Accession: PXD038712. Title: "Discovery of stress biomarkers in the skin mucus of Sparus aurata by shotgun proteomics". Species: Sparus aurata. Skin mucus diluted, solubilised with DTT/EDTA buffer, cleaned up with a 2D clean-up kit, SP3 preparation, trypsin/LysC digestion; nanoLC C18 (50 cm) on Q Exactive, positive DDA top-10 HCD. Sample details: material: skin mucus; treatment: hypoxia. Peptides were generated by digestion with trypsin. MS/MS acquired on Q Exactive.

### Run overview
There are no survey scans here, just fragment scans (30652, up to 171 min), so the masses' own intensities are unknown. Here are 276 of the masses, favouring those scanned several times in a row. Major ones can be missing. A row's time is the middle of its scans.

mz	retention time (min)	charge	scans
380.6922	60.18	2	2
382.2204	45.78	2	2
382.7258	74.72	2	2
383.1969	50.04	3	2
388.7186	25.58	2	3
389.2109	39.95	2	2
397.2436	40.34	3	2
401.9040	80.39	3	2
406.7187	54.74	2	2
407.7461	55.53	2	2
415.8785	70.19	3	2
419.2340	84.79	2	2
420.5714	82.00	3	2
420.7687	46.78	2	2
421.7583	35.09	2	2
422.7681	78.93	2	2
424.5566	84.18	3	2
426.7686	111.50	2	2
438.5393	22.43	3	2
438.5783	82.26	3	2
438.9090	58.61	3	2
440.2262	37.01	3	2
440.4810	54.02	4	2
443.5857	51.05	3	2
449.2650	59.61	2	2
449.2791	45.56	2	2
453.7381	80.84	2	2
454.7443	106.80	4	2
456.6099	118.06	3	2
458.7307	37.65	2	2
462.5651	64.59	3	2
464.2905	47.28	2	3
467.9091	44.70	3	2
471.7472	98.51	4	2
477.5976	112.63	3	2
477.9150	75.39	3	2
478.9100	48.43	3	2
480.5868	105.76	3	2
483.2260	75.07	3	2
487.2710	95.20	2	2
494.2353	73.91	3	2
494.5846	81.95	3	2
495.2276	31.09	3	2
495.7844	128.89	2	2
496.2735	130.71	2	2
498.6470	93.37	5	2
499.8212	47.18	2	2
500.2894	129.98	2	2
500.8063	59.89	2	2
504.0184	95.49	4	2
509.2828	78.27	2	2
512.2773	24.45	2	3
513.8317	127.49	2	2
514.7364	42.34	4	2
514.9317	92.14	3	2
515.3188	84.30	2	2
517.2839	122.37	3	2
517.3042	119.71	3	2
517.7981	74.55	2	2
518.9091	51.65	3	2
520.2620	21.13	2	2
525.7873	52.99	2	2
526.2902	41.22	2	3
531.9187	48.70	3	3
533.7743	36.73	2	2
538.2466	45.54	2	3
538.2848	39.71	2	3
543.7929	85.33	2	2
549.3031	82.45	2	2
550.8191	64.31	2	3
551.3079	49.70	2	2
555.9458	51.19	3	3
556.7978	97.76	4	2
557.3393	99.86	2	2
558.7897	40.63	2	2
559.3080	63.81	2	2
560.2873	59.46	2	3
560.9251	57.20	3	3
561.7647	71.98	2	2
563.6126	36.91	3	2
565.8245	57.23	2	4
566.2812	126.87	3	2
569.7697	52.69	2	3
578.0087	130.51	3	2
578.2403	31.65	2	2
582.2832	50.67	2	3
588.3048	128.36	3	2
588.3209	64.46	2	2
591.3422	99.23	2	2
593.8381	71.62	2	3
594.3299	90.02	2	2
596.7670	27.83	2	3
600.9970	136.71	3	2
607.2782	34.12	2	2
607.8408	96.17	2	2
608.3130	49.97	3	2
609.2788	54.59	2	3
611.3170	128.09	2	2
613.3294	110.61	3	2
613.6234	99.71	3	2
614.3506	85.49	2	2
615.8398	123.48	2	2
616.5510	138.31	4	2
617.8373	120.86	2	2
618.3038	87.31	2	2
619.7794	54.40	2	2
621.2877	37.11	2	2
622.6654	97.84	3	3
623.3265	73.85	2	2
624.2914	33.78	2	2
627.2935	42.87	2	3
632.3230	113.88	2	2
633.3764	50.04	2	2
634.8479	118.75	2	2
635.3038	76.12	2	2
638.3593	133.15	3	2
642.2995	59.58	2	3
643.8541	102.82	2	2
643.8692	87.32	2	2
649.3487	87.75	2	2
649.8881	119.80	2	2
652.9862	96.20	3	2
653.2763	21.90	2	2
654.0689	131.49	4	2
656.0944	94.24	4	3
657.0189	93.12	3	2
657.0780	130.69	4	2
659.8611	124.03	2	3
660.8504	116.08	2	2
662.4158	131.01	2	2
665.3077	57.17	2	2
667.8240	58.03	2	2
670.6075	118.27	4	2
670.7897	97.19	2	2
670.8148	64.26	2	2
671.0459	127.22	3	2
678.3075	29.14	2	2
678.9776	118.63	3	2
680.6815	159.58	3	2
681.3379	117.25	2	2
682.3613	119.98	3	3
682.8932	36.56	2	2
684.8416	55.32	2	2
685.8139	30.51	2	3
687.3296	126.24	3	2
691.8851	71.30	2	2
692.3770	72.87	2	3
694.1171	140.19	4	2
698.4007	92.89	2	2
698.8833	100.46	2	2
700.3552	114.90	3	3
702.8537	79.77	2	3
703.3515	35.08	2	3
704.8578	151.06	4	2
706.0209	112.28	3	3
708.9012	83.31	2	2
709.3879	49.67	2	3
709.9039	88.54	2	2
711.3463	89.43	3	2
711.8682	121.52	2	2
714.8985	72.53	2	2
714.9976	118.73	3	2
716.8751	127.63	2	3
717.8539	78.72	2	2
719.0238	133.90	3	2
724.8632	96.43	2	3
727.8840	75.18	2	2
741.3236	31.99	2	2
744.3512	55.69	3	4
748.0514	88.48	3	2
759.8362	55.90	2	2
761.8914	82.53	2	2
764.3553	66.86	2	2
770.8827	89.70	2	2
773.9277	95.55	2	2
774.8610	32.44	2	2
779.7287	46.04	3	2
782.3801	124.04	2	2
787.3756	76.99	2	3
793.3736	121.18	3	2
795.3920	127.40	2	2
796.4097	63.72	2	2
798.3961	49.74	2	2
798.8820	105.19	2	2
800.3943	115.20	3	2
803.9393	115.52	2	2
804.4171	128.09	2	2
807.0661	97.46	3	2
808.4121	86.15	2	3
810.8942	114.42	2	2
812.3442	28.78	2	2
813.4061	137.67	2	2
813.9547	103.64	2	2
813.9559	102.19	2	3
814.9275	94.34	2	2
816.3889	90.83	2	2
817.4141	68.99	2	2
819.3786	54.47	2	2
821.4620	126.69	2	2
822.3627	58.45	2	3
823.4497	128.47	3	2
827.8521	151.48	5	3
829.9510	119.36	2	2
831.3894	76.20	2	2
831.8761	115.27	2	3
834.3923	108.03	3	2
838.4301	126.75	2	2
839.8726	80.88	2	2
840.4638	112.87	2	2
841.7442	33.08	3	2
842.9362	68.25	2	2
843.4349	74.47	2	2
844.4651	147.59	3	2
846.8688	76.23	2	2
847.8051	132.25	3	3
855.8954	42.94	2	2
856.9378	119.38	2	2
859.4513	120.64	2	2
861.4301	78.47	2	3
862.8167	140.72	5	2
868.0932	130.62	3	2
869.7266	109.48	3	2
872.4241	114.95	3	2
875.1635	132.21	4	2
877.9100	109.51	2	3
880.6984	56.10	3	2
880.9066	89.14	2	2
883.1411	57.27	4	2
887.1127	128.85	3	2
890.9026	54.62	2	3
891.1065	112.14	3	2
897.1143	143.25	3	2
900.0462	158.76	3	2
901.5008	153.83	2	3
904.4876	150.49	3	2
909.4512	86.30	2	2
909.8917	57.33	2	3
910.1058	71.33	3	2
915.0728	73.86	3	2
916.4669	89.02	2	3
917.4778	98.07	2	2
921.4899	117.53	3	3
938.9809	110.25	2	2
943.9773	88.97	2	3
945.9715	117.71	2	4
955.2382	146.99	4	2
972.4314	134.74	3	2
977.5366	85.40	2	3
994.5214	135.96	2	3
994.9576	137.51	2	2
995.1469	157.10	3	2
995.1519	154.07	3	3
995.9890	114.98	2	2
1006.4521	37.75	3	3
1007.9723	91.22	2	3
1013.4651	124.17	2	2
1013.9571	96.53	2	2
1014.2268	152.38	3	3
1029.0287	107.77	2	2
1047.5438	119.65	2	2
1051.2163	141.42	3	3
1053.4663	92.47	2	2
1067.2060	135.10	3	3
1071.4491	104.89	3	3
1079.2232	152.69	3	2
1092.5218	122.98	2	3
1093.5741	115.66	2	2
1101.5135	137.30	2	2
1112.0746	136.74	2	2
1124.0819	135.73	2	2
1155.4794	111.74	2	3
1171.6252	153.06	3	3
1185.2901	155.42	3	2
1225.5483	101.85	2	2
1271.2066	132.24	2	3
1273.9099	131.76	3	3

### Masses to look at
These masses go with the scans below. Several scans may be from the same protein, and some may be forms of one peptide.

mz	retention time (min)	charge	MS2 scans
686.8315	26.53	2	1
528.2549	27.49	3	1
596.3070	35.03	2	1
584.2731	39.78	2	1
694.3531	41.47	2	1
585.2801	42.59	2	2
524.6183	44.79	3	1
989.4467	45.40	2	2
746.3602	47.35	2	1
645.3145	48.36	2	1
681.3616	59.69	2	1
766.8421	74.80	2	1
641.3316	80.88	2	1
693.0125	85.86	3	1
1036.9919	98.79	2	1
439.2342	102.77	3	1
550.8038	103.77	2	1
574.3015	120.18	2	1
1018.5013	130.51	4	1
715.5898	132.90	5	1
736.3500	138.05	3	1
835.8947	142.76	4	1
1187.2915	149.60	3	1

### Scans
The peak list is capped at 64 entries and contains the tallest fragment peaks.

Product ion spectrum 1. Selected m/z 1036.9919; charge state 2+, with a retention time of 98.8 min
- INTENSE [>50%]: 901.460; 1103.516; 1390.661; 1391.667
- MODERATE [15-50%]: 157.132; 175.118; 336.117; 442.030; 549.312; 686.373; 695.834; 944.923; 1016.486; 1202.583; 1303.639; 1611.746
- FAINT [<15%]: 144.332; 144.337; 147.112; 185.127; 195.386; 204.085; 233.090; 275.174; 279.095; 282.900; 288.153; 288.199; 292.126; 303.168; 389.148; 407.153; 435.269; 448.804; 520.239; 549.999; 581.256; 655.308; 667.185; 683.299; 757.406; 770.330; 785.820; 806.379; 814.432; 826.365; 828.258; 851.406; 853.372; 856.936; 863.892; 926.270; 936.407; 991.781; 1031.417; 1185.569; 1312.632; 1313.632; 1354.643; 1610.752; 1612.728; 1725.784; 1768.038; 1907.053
Interpreted peaks:
* 175.118 = y(1)
* 288.199 = y(2)
* 435.269 = y(3)
* 549.312 = y(4)
* 686.373 = y(5)
* 757.406 = y(6)
* 814.432 = y(7)
* 901.460 = y(8)
* 1016.486 = y(9)
* 1103.516 = y(10)
* 1202.583 = y(11)
* 1303.639 = y(12)
* 1390.661 = y(13)
* 695.834 = y(13)²⁺
* 1610.752 = y(15)
* 1725.784 = y(16)
* 944.923 = y(17)²⁺
* 185.127 = b(2)
* 520.239 = b(5)
* 683.299 = b(6)
* 770.330 = b(7)
* 1185.569 = y(11)-NH3
* 936.407 = y(17)-NH3²⁺
* 853.372 = b(8)-H2O
* 157.132 = a(2)
* 655.308 = a(6)
* 279.095 = internal YD
* 288.153 = internal STV
* 336.117 = internal YDG
* 1391.667 = y(13) iso1
What it could be:
- ALYDGYSTVSDSGAHNFLR, 99%

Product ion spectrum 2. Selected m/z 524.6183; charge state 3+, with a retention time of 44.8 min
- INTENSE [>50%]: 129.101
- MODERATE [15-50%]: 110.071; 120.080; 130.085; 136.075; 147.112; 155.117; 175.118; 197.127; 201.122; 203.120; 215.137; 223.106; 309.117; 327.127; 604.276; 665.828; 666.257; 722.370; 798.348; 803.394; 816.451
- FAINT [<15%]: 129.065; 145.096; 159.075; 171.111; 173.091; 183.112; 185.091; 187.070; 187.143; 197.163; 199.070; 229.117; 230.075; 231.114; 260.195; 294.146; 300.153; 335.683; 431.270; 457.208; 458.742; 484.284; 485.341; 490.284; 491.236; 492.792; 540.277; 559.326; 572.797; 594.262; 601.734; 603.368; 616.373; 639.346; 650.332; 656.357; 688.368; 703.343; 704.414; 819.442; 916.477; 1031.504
Interpreted peaks:
* 147.112 = y(1)
* 431.270 = y(3)
* 559.326 = y(4)
* 688.368 = y(5)
* 803.394 = y(6)
* 916.477 = y(7)
* 458.742 = y(7)²⁺
* 1031.504 = y(8)
* 572.797 = y(9)²⁺
* 665.828 = y(11)²⁺
* 722.370 = y(12)²⁺
* 656.357 = b(6)
* 129.101 = y(1)-H2O
* 130.085 = y(1)-NH3
* 335.683 = y(5)-H2O²⁺
* 300.153 = internal LGE
What it could be:
- KLGELDLDEQQRK, 99%

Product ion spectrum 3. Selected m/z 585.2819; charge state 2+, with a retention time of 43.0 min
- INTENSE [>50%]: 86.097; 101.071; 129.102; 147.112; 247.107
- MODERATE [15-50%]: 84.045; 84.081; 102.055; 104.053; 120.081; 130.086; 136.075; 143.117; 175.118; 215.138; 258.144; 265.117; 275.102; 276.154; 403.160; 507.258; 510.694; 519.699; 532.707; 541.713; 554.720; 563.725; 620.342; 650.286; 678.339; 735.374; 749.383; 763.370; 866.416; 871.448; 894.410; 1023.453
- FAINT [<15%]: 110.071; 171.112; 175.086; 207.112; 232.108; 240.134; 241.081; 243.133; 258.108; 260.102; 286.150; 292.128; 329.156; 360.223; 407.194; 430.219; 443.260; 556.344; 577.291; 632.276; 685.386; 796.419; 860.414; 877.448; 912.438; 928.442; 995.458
Interpreted peaks:
* 147.112 = y(1)
* 276.154 = y(2)
* 407.194 = y(3)
* 329.156 = b(3)
* 650.286 = b(6)
* 763.370 = b(7)
* 894.410 = b(8)
* 1023.453 = b(9)
* 129.102 = y(1)-H2O
* 130.086 = y(1)-NH3
* 258.144 = y(2)-H2O
* 632.276 = b(6)-H2O
* 735.374 = a(7)
* 866.416 = a(8)
* 995.458 = a(9)
* 84.045 = E-H2O immonium
* 84.081 = K-NH3 immonium
* 86.097 = L/I immonium
* 102.055 = E immonium
* 104.053 = M immonium
* 136.075 = Y immonium
What it could be:
- RGDYASLMEK, 99%

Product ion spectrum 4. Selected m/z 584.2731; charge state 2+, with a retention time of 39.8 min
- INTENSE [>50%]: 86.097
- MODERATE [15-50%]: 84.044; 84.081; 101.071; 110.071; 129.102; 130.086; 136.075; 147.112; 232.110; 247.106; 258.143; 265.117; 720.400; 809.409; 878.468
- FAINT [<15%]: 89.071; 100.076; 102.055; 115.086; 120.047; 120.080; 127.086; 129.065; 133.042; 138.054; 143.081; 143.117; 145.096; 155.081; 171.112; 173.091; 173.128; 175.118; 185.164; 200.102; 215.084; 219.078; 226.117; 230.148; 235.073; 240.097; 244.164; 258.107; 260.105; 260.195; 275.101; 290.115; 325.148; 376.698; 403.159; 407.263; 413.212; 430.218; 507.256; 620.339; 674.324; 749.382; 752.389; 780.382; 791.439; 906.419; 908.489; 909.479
Interpreted peaks: none made
What it could be: no peptide assigned

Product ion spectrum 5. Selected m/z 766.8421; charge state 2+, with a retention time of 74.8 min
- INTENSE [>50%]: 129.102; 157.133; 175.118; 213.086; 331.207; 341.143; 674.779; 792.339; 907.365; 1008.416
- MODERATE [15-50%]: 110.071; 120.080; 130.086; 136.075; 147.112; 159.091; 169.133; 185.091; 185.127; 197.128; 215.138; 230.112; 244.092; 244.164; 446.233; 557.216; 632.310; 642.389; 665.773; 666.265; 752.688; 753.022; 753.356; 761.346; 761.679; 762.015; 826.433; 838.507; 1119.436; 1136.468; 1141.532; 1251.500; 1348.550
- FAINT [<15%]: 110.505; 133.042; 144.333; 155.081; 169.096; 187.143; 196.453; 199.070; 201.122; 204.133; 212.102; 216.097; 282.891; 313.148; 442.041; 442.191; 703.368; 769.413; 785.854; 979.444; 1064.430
Interpreted peaks:
* 175.118 = y(1)
* 331.207 = y(3)
* 446.233 = y(4)
* 632.310 = y(5)
* 792.339 = y(6)
* 907.365 = y(7)
* 1008.416 = y(8)
* 1136.468 = y(9)
* 1251.500 = y(10)
* 1348.550 = y(11)
* 674.779 = y(11)²⁺
* 185.127 = b(2)
* 1119.436 = y(9)-NH3
* 665.773 = y(11)-H2O²⁺
* 666.265 = y(11)-NH3²⁺
* 157.133 = a(2)
* 185.091 = internal PD-CO
* 212.102 = internal QT-H2O
* 213.086 = internal PD
* 216.097 = internal DQ-CO
* 230.112 = internal QT
* 244.092 = internal DQ
* 341.143 = internal PDQ
* 442.191 = internal PDQT
* 557.216 = internal PDQTD
* 133.042 = C(cam) immonium
* 159.091 = W immonium
What it could be:
- ALPDQTDC[+57.0215]WDGVR, 99%

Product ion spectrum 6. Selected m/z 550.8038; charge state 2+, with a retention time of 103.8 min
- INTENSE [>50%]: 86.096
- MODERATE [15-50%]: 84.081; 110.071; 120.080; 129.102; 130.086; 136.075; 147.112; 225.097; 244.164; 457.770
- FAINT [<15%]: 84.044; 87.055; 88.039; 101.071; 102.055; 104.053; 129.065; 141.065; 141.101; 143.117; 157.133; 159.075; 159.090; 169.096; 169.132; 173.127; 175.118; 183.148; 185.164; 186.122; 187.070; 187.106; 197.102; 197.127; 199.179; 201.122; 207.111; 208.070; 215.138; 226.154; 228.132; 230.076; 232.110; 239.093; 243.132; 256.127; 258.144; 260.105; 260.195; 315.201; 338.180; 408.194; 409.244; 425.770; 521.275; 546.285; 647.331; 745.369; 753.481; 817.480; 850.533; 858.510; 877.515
Interpreted peaks:
* 147.112 = y(1)
* 260.195 = y(2)
* 817.480 = y(7)
* 409.244 = y(7)²⁺
* 457.770 = y(8)²⁺
* 187.070 = b(2)
* 129.102 = y(1)-H2O
* 130.086 = y(1)-NH3
* 753.481 = y(7)-CH4SO
* 850.533 = y(8)-CH4SO
* 425.770 = y(8)-CH4SO²⁺
* 88.039 = a(1)
* 159.075 = a(2)
* 256.127 = a(3)
* 84.081 = K-NH3 immonium
* 86.096 = L/I immonium
* 104.053 = M immonium
What it could be:
- DAPPIM[+15.9949]ISLK, 90%

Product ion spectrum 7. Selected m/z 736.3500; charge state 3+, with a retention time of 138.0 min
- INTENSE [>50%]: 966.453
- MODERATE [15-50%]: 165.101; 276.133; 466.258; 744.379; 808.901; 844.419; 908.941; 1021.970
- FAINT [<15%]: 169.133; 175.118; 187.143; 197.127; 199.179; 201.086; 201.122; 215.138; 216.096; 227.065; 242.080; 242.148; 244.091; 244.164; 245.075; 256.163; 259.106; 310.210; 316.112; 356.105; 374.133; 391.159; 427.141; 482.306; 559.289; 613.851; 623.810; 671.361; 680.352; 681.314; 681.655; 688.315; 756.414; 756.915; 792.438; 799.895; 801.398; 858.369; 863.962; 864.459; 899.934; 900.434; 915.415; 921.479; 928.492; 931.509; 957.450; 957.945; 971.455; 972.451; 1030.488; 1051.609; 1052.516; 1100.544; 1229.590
Interpreted peaks:
* 175.118 = y(1)
* 931.509 = y(7)
* 466.258 = y(7)²⁺
* 559.289 = y(9)²⁺
* 623.810 = y(10)²⁺
* 680.352 = y(11)²⁺
* 744.379 = y(12)²⁺
* 808.901 = y(13)²⁺
* 844.419 = y(14)²⁺
* 908.941 = y(15)²⁺
* 966.453 = y(16)²⁺
* 1030.488 = y(17)²⁺
* 276.133 = b(2)
* 391.159 = b(3)
* 688.315 = y(5)-NH3
* 801.398 = y(6)-NH3
* 1100.544 = y(9)-NH3
* 1229.590 = y(10)-NH3
* 799.895 = y(13)-H2O²⁺
* 899.934 = y(15)-H2O²⁺
* 900.434 = y(15)-NH3²⁺
* 957.450 = y(16)-H2O²⁺
* 957.945 = y(16)-NH3²⁺
* 1021.970 = y(17)-NH3²⁺
* 259.106 = b(2)-NH3
* 374.133 = b(3)-NH3
* 201.086 = internal EA
* 216.096 = internal QD-CO
* 227.065 = internal DE-H2O
* 242.148 = internal QL
* 244.091 = internal QD
* 245.075 = internal DE
* 316.112 = internal DEA
What it could be:
- FQDEAEQLEADLLEMNRR, 99%

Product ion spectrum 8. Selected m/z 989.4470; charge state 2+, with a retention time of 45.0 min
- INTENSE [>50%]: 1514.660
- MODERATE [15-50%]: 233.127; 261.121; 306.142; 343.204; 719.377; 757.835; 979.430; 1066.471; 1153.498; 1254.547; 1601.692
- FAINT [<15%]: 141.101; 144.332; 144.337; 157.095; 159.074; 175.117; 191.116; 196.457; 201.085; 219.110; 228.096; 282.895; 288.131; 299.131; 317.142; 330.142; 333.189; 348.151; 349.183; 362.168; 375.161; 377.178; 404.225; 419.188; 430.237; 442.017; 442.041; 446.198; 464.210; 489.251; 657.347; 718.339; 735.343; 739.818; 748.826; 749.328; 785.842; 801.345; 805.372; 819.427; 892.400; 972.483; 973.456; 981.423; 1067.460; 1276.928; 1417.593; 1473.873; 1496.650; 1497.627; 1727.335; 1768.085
Interpreted peaks:
* 175.117 = y(1)
* 343.204 = y(3)
* 430.237 = y(4)
* 718.339 = y(7)
* 805.372 = y(8)
* 892.400 = y(9)
* 979.430 = y(10)
* 1066.471 = y(11)
* 1153.498 = y(12)
* 1254.547 = y(13)
* 1417.593 = y(14)
* 1514.660 = y(15)
* 757.835 = y(15)²⁺
* 1601.692 = y(16)
* 801.345 = y(16)²⁺
* 159.074 = b(2)
* 306.142 = b(3)
* 377.178 = b(4)
* 464.210 = b(5)
* 1496.650 = y(15)-H2O
* 1497.627 = y(15)-NH3
* 748.826 = y(15)-H2O²⁺
* 749.328 = y(15)-NH3²⁺
* 288.131 = b(3)-H2O
* 446.198 = b(5)-H2O
* 981.423 = b(10)-H2O
* 349.183 = a(4)
* 191.116 = internal AF-CO
* 219.110 = internal AF
* 233.127 = internal PY-CO
* 261.121 = internal PY
* 330.142 = internal SPY-H2O
* 348.151 = internal SPY
* 362.168 = internal PYT
* 419.188 = internal ASPY
What it could be:
- SAFASPYTSSSSSNSSSPAR, 99%

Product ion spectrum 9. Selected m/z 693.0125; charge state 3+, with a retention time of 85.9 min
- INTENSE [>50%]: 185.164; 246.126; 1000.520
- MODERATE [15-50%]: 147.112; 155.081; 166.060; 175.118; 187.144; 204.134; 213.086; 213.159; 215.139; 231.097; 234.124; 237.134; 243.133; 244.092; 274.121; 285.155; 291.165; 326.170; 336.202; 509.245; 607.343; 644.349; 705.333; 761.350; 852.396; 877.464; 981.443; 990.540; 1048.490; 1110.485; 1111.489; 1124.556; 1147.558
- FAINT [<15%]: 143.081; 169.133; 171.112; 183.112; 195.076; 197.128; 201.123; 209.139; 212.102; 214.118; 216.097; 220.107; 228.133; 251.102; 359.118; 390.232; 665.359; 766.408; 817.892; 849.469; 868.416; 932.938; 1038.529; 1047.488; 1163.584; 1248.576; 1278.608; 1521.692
Interpreted peaks:
* 147.112 = y(1)
* 204.134 = y(2)
* 291.165 = y(3)
* 390.232 = y(4)
* 665.359 = y(6)
* 766.408 = y(7)
* 1000.520 = y(9)
* 1163.584 = y(10)
* 1278.608 = y(11)
* 1521.692 = y(13)
* 761.350 = y(13)²⁺
* 817.892 = y(14)²⁺
* 868.416 = y(15)²⁺
* 932.938 = y(16)²⁺
* 213.159 = b(2)
* 185.164 = a(2)
* 359.118 = internal NED
What it could be:
- VLETINEDYPHTFQVSGK, 99%

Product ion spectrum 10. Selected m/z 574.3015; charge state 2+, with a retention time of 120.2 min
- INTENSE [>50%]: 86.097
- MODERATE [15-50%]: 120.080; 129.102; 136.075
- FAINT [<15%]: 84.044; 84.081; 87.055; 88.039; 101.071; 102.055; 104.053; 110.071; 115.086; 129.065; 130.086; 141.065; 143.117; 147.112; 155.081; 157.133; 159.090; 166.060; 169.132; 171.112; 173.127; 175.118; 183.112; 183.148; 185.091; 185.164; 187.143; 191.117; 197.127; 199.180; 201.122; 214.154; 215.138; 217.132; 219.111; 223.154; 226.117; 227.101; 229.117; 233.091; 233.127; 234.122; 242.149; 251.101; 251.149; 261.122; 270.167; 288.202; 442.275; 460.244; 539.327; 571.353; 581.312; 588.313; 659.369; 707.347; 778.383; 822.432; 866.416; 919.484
Interpreted peaks:
* 175.118 = y(1)
* 288.202 = y(2)
* 659.369 = y(5)
* 822.432 = y(6)
* 919.484 = y(7)
* 460.244 = y(7)²⁺
* 229.117 = b(2)
* 88.039 = a(1)
* 201.122 = a(2)
* 84.044 = E-H2O immonium
* 86.097 = L/I immonium
* 102.055 = E immonium
* 136.075 = Y immonium
What it could be:
- DLPYLEELR, 98%

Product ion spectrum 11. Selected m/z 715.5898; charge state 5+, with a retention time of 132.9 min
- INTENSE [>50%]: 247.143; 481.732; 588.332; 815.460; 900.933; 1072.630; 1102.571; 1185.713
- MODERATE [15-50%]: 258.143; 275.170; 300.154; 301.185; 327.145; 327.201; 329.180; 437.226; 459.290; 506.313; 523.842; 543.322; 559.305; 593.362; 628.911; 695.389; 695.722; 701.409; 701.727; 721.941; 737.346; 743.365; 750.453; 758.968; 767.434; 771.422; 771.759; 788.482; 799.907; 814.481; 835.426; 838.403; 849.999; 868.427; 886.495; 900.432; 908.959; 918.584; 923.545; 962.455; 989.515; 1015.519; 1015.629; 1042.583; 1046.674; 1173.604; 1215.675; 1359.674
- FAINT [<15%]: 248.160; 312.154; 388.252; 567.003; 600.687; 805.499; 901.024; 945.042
Interpreted peaks:
* 275.170 = y(2)
* 388.252 = y(3)
* 459.290 = y(4)
* 588.332 = y(5)
* 701.409 = y(6)
* 815.460 = y(7)
* 886.495 = y(8)
* 1102.571 = y(10)
* 1173.604 = y(11)
* 1359.674 = y(13)
* 805.499 = b(7)
* 918.584 = b(8)
* 1046.674 = b(9)
* 523.842 = b(9)²⁺
* 628.911 = b(11)²⁺
* 721.941 = b(13)²⁺
* 750.453 = b(14)²⁺
* 814.481 = b(15)²⁺
* 543.322 = b(15)³⁺
* 849.999 = b(16)²⁺
* 567.003 = b(16)³⁺
* 600.687 = b(17)³⁺
* 258.143 = y(2)-NH3
* 835.426 = y(16)-H2O²⁺
* 1042.583 = b(20)-H2O²⁺
* 300.154 = internal IGE
* 329.180 = internal NTI
What it could be:
- KRPVPLNIKPIGEGQATSNTIDAASEANLEALQK, 99%

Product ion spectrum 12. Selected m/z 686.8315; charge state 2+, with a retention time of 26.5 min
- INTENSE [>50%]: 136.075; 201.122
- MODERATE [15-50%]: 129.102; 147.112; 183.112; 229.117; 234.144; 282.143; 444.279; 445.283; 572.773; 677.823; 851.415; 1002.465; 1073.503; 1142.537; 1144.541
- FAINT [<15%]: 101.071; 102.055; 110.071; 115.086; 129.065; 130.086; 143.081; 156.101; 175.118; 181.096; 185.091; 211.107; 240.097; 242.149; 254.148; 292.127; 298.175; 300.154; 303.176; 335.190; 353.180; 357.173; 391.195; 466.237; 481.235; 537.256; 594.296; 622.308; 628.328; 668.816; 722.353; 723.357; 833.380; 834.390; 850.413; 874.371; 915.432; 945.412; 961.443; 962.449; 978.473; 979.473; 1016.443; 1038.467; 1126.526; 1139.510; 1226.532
Interpreted peaks: none made
What it could be: unassigned

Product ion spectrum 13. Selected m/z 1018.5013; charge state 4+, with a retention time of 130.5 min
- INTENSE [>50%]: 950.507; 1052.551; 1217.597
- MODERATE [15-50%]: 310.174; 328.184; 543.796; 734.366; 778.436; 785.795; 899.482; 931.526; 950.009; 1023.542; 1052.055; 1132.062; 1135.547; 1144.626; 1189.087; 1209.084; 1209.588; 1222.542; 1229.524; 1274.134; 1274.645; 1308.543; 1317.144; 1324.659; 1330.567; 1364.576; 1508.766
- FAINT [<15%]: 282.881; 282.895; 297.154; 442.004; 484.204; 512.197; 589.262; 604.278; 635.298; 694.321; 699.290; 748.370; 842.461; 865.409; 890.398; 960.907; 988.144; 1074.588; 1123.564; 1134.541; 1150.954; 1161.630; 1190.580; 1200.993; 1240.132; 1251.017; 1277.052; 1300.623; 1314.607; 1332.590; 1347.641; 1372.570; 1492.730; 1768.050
Interpreted peaks: none made
What it could be: no peptide assigned

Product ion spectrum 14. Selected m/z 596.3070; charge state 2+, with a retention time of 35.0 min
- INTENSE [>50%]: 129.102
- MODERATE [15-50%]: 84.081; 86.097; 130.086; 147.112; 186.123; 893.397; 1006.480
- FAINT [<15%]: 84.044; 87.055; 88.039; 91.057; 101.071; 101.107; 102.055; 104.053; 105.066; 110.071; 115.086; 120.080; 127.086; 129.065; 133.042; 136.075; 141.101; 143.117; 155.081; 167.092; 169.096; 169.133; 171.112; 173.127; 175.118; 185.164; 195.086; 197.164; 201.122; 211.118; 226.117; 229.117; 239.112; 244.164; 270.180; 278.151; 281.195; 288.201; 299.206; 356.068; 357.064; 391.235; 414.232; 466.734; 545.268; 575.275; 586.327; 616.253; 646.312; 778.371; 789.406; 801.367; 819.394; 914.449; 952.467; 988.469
Interpreted peaks:
* 147.112 = y(1)
* 278.151 = y(2)
* 391.235 = y(3)
* 778.371 = y(7)
* 893.397 = y(8)
* 1006.480 = y(9)
* 186.123 = b(2)
* 299.206 = b(3)
* 414.232 = b(4)
* 801.367 = b(8)
* 914.449 = b(9)
* 129.102 = y(1)-H2O
* 130.086 = y(1)-NH3
* 988.469 = y(9)-H2O
* 169.096 = b(2)-NH3
* 281.195 = b(3)-H2O
* 84.081 = K-NH3 immonium
* 86.097 = L/I immonium
* 87.055 = N immonium
* 88.039 = D immonium
* 101.107 = K immonium
* 104.053 = M immonium
What it could be:
- GKLDGNTDLMK, 99%

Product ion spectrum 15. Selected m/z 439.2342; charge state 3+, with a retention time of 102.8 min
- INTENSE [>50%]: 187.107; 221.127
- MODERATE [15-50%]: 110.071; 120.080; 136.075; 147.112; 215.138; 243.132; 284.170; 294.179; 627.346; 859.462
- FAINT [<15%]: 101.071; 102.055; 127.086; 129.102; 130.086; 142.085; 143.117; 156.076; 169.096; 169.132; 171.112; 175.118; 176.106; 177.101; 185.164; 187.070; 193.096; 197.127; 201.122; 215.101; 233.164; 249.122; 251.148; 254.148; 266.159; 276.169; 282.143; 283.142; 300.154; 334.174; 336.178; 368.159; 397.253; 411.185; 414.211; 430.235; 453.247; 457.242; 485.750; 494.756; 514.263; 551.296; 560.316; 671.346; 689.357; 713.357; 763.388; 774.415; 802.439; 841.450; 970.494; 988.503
Interpreted peaks:
* 147.112 = y(1)
* 284.170 = y(2)
* 397.253 = y(3)
* 560.316 = y(4)
* 689.357 = y(5)
* 802.439 = y(6)
* 859.462 = y(7)
* 430.235 = y(7)²⁺
* 988.503 = y(8)
* 494.756 = y(8)²⁺
* 551.296 = y(9)²⁺
* 215.101 = b(2)
* 129.102 = y(1)-H2O
* 130.086 = y(1)-NH3
* 266.159 = y(2)-H2O
* 671.346 = y(5)-H2O
* 336.178 = y(5)-H2O²⁺
* 841.450 = y(7)-H2O
* 970.494 = y(8)-H2O
* 485.750 = y(8)-H2O²⁺
* 187.107 = a(2)
* 143.117 = internal GL-CO
* 171.112 = internal GL
* 187.070 = internal EG
* 215.138 = internal LE-CO
* 243.132 = internal LE
* 251.148 = internal LH
* 282.143 = internal LEG-H2O
* 300.154 = internal LEG
* 414.211 = internal YLH
* 102.055 = E immonium
* 110.071 = H immonium
* 136.075 = Y immonium
What it could be:
- DVLEGLEYLHK, 99%

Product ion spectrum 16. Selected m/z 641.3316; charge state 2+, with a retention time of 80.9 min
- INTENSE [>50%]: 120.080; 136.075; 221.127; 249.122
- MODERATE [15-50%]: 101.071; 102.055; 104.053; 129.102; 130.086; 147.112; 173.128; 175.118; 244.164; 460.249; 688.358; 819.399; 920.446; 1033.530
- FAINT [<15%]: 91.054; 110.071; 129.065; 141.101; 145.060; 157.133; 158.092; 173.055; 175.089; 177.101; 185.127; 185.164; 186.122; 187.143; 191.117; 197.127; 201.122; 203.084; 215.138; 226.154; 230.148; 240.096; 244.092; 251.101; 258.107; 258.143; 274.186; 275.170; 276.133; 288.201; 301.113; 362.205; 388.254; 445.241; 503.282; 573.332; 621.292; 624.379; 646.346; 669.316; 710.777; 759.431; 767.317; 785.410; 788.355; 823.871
Interpreted peaks:
* 147.112 = y(1)
* 275.170 = y(2)
* 388.254 = y(3)
* 503.282 = y(4)
* 688.358 = y(6)
* 819.399 = y(7)
* 920.446 = y(8)
* 1033.530 = y(9)
* 249.122 = b(2)
* 362.205 = b(3)
* 129.102 = y(1)-H2O
* 130.086 = y(1)-NH3
* 258.143 = y(2)-NH3
* 445.241 = b(4)-H2O
* 221.127 = a(2)
* 187.143 = internal IT-CO
* 197.127 = internal IT-H2O
* 215.138 = internal IT
* 244.092 = internal QD
* 301.113 = internal GQD
* 101.071 = Q immonium
* 104.053 = M immonium
* 120.080 = F immonium
What it could be:
- TFITMGQDLQK, 99%

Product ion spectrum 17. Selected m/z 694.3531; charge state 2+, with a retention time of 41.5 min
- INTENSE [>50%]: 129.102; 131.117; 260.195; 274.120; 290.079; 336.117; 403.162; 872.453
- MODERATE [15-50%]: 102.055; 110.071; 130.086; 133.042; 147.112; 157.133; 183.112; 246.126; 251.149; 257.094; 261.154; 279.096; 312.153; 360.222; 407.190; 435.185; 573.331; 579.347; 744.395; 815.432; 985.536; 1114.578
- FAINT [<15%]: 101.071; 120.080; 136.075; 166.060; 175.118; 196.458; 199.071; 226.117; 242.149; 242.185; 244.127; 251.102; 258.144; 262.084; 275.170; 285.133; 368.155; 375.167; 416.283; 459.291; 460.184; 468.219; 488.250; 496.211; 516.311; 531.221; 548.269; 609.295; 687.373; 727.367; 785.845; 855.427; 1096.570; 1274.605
Interpreted peaks:
* 147.112 = y(1)
* 261.154 = y(2)
* 360.222 = y(3)
* 459.291 = y(4)
* 516.311 = y(5)
* 573.331 = y(6)
* 687.373 = y(7)
* 744.395 = y(8)
* 815.432 = y(9)
* 872.453 = y(10)
* 985.536 = y(11)
* 1114.578 = y(12)
* 1274.605 = y(13)
* 274.120 = b(2)
* 403.162 = b(3)
* 129.102 = y(1)-H2O
* 130.086 = y(1)-NH3
* 244.127 = y(2)-NH3
* 727.367 = y(8)-NH3
* 855.427 = y(10)-NH3
* 1096.570 = y(12)-H2O
* 246.126 = a(2)
* 375.167 = a(3)
* 242.149 = internal LGA
* 262.084 = internal C[+57.0215]E-CO
* 290.079 = internal C[+57.0215]E
* 460.184 = internal C[+57.0215]ELG
* 102.055 = E immonium
* 133.042 = C(cam) immonium
What it could be:
- IC[+57.0215]ELGAGNGGVVNK, 99%

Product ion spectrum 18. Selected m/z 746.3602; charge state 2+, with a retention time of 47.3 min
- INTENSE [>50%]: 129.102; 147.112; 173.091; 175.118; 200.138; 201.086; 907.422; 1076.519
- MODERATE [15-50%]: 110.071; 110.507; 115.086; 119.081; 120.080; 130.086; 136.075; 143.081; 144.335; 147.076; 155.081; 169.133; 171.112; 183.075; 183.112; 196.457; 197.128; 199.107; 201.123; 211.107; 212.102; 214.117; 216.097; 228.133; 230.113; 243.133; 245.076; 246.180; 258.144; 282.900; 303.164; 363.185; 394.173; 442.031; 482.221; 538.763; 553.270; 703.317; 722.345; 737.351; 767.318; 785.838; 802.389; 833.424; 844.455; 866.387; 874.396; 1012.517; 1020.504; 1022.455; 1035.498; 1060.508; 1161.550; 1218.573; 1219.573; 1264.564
Interpreted peaks:
* 147.112 = y(1)
* 394.173 = y(3)
* 722.345 = y(6)
* 907.422 = y(8)
* 1020.504 = y(9)
* 1264.564 = y(11)
* 228.133 = b(2)
* 129.102 = y(1)-H2O
* 130.086 = y(1)-NH3
* 211.107 = b(2)-NH3
* 200.138 = a(2)
* 737.351 = precursor-H2O²⁺
What it could be:
- QVDEINASLQSC[+57.0215]K, 90%

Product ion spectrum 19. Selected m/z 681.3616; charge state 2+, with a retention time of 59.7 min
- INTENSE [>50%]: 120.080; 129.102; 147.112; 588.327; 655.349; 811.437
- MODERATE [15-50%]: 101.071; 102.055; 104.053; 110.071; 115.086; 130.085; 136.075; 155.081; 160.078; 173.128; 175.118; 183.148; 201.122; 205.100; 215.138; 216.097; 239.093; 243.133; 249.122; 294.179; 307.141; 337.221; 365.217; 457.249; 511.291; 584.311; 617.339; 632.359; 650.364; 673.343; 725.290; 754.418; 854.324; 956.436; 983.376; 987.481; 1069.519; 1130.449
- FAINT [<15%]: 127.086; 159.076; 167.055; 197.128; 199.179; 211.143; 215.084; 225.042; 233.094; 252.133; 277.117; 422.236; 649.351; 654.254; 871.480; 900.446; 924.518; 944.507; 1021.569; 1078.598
Interpreted peaks:
* 175.118 = y(1)
* 584.311 = y(6)
* 655.349 = y(7)
* 754.418 = y(8)
* 811.437 = y(9)
* 924.518 = y(10)
* 1021.569 = y(11)
* 511.291 = y(11)²⁺
* 1078.598 = y(12)
* 588.327 = y(13)²⁺
* 159.076 = a(2)
* 252.133 = internal PGP
* 365.217 = internal PGPL
* 422.236 = internal PGPLG
* 102.055 = E immonium
What it could be:
- GEPGPLGVAGPTGPR, 99%
Probable co-eluting peptide: MTFEEASMEC[+57.0215]K/2 at m/z 681.77, with y(1) 147.112, b(2) 233.094, y(2) 307.141, y(5) 654.254, y(6) 725.290, y(8) 983.376, y(9) 1130.449

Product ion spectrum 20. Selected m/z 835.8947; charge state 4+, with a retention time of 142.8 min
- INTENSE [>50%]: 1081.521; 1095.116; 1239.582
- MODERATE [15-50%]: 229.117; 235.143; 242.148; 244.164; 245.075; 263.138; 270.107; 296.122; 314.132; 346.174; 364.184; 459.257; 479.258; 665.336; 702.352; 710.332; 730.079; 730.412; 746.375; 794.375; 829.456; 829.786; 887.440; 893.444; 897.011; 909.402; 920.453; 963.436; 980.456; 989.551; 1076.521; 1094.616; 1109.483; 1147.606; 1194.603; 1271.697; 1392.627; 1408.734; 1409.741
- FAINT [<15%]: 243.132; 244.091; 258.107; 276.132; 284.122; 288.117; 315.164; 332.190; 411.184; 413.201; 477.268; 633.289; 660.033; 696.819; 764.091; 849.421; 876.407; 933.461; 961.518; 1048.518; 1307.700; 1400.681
Interpreted peaks:
* 332.190 = y(3)
* 479.258 = y(4)
* 665.336 = y(5)
* 794.375 = y(6)
* 909.402 = y(7)
* 1109.483 = y(9)
* 1392.627 = y(12)
* 696.819 = y(12)²⁺
* 963.436 = b(8)
* 1076.521 = b(9)
* 1239.582 = b(10)
* 315.164 = y(3)-NH3
* 314.132 = b(3)-NH3
* 1048.518 = a(9)
* 284.122 = internal GPE
* 411.184 = internal PEPS
* 413.201 = internal EPSV
What it could be:
- KSDLFQEDLYPDTIGPEPSVEADEWFQGK, 90%

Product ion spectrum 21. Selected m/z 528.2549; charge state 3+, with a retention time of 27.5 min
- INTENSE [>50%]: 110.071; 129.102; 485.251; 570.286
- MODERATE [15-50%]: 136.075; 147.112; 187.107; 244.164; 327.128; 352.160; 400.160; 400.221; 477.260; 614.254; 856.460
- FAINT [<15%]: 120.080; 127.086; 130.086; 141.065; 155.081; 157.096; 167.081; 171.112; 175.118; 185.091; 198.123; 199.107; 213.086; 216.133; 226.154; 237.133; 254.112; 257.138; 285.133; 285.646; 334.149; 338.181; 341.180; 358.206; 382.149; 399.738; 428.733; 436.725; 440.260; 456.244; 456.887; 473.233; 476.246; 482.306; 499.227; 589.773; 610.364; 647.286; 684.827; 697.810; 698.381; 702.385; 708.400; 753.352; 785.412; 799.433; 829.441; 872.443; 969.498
Interpreted peaks:
* 147.112 = y(1)
* 244.164 = y(2)
* 358.206 = y(3)
* 473.233 = y(4)
* 570.286 = y(5)
* 285.646 = y(5)²⁺
* 698.381 = y(6)
* 785.412 = y(7)
* 872.443 = y(8)
* 436.725 = y(8)²⁺
* 969.498 = y(9)
* 485.251 = y(9)²⁺
* 684.827 = y(12)²⁺
* 456.887 = y(12)³⁺
* 352.160 = b(3)
* 499.227 = b(4)
* 614.254 = b(5)
* 129.102 = y(1)-H2O
* 130.086 = y(1)-NH3
* 226.154 = y(2)-H2O
* 341.180 = y(3)-NH3
* 476.246 = y(9)-H2O²⁺
* 334.149 = b(3)-H2O
* 187.107 = a(2)
* 157.096 = internal PS-CO
* 167.081 = internal PS-H2O
* 185.091 = internal PS
* 198.123 = internal SK-H2O
* 213.086 = internal DP
* 216.133 = internal SK
* 237.133 = internal VH
* 257.138 = internal HF-CO
* 285.133 = internal HF
* 327.128 = internal PDN
* 400.160 = internal HFD
* 110.071 = H immonium
* 120.080 = F immonium
What it could be:
- DVHFDPSSKPDNPK, 99%

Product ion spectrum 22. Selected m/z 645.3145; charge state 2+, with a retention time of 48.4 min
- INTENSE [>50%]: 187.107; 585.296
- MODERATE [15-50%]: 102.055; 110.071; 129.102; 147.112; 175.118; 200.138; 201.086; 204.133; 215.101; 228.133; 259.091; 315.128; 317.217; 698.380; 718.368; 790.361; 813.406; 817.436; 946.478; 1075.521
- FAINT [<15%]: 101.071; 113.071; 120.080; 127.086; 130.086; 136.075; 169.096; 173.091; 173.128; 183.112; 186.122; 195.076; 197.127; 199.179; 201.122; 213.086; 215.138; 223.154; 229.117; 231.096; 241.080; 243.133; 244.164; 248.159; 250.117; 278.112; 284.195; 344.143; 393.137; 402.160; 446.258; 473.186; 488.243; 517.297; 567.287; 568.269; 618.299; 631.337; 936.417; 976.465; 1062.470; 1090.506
Interpreted peaks:
* 147.112 = y(1)
* 204.133 = y(2)
* 317.217 = y(3)
* 446.258 = y(4)
* 517.297 = y(5)
* 631.337 = y(6)
* 718.368 = y(7)
* 817.436 = y(8)
* 946.478 = y(9)
* 1075.521 = y(10)
* 215.101 = b(2)
* 344.143 = b(3)
* 473.186 = b(4)
* 129.102 = y(1)-H2O
* 130.086 = y(1)-NH3
* 186.122 = y(2)-H2O
* 187.107 = a(2)
* 315.128 = internal NAE
* 402.160 = internal SNAE
* 102.055 = E immonium
What it could be:
- DVEEVSNAELGK, 99%

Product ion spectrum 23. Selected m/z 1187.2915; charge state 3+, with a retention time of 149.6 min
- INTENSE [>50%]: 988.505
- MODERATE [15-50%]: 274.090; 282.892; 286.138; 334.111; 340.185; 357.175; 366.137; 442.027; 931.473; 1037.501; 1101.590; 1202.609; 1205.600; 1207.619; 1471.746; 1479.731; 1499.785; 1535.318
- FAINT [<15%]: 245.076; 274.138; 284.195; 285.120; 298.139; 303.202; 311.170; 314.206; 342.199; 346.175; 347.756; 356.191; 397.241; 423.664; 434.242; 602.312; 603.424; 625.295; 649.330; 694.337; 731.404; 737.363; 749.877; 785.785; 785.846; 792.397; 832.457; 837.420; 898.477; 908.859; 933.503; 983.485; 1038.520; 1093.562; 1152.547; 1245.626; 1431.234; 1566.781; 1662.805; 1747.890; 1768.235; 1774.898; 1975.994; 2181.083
Interpreted peaks:
* 303.202 = y(3)
* 434.242 = y(4)
* 649.330 = y(6)
* 988.505 = y(9)
* 1101.590 = y(10)
* 1471.746 = y(13)
* 357.175 = b(4)
* 1207.619 = b(12)
* 749.877 = b(14)²⁺
* 1774.898 = b(16)
* 931.473 = b(17)²⁺
* 1479.731 = y(26)-H2O²⁺
* 284.195 = internal GIL
* 314.206 = internal LSL
* 340.185 = internal PIE
* 356.191 = internal LNQ
What it could be:
- GEGILITSHGELQYYLSLLNQQLPIESQMVGK as its M+1 isotope, 90%

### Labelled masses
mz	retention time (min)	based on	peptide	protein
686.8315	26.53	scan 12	no label	-
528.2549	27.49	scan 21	DVHFDPSSKPDNPK	THYN1
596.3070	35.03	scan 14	GKLDGNTDLMK	IDH2
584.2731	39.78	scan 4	no label	-
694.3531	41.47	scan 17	IC[+57.0215]ELGAGNGGVVNK	MAP2K2
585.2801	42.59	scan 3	RGDYASLMEK	DPP3
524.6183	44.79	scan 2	KLGELDLDEQQRK	MAP2K2
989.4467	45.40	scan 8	SAFASPYTSSSSSNSSSPAR	PDLIM5
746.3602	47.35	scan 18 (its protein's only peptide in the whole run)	QVDEINASLQSC[+57.0215]K	RING-type domain-containing protein (A0A671XL83) (rests on one peptide)
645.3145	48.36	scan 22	DVEEVSNAELGK	fgd4a
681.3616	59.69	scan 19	GEPGPLGVAGPTGPR	COL1A1
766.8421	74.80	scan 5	ALPDQTDC[+57.0215]WDGVR	THYN1
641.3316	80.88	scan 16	TFITMGQDLQK	CAPRIN1
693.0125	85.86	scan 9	VLETINEDYPHTFQVSGK	fgd4a
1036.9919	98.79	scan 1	ALYDGYSTVSDSGAHNFLR	DPP3
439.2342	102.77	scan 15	DVLEGLEYLHK	Serine/threonine-protein kinase OSR1 (A0A671XS61)
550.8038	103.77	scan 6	DAPPIM[+15.9949]ISLK	coro1a
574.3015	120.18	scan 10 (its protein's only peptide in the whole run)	DLPYLEELR	IGFALS (rests on one peptide)
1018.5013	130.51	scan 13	no label	-
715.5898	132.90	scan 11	KRPVPLNIKPIGEGQATSNTIDAASEANLEALQK	MAP2K2
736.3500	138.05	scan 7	FQDEAEQLEADLLEMNRR	DPP3
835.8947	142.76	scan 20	KSDLFQEDLYPDTIGPEPSVEADEWFQGK	coro1a
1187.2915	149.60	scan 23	GEGILITSHGELQYYLSLLNQQLPIESQMVGK as its M+1 isotope	SNRNP200

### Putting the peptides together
- Scans 1, 3 and 7: 3 peptides of Dipeptidyl peptidase 3 (DPP3, A0A671VIP8). These scans cover residues 247-256, 640-658 and 705-722 of its 728 residues.
- Scans 2, 11 and 17: 3 peptides of Dual specificity mitogen-activated protein kinase kinase 2 (MAP2K2, A0A671WQD6). These scans cover residues 5-51 and 74-87 of its 406 residues.
- Scans 5 and 21: 2 peptides of Thymocyte nuclear protein 1 (THYN1, A0A671WS41). These scans cover residues 82-94 and 144-157 of its 225 residues.
- Scans 6 and 20: 2 peptides of Coronin (coro1a, A0A671Y936). These scans cover residues 355-393 of its 457 residues.
- Scans 9 and 22: 2 peptides of FYVE, RhoGEF and PH domain containing 4a (fgd4a, A0A671U4V2). These scans cover residues 646-663 and 704-715 of its 933 residues.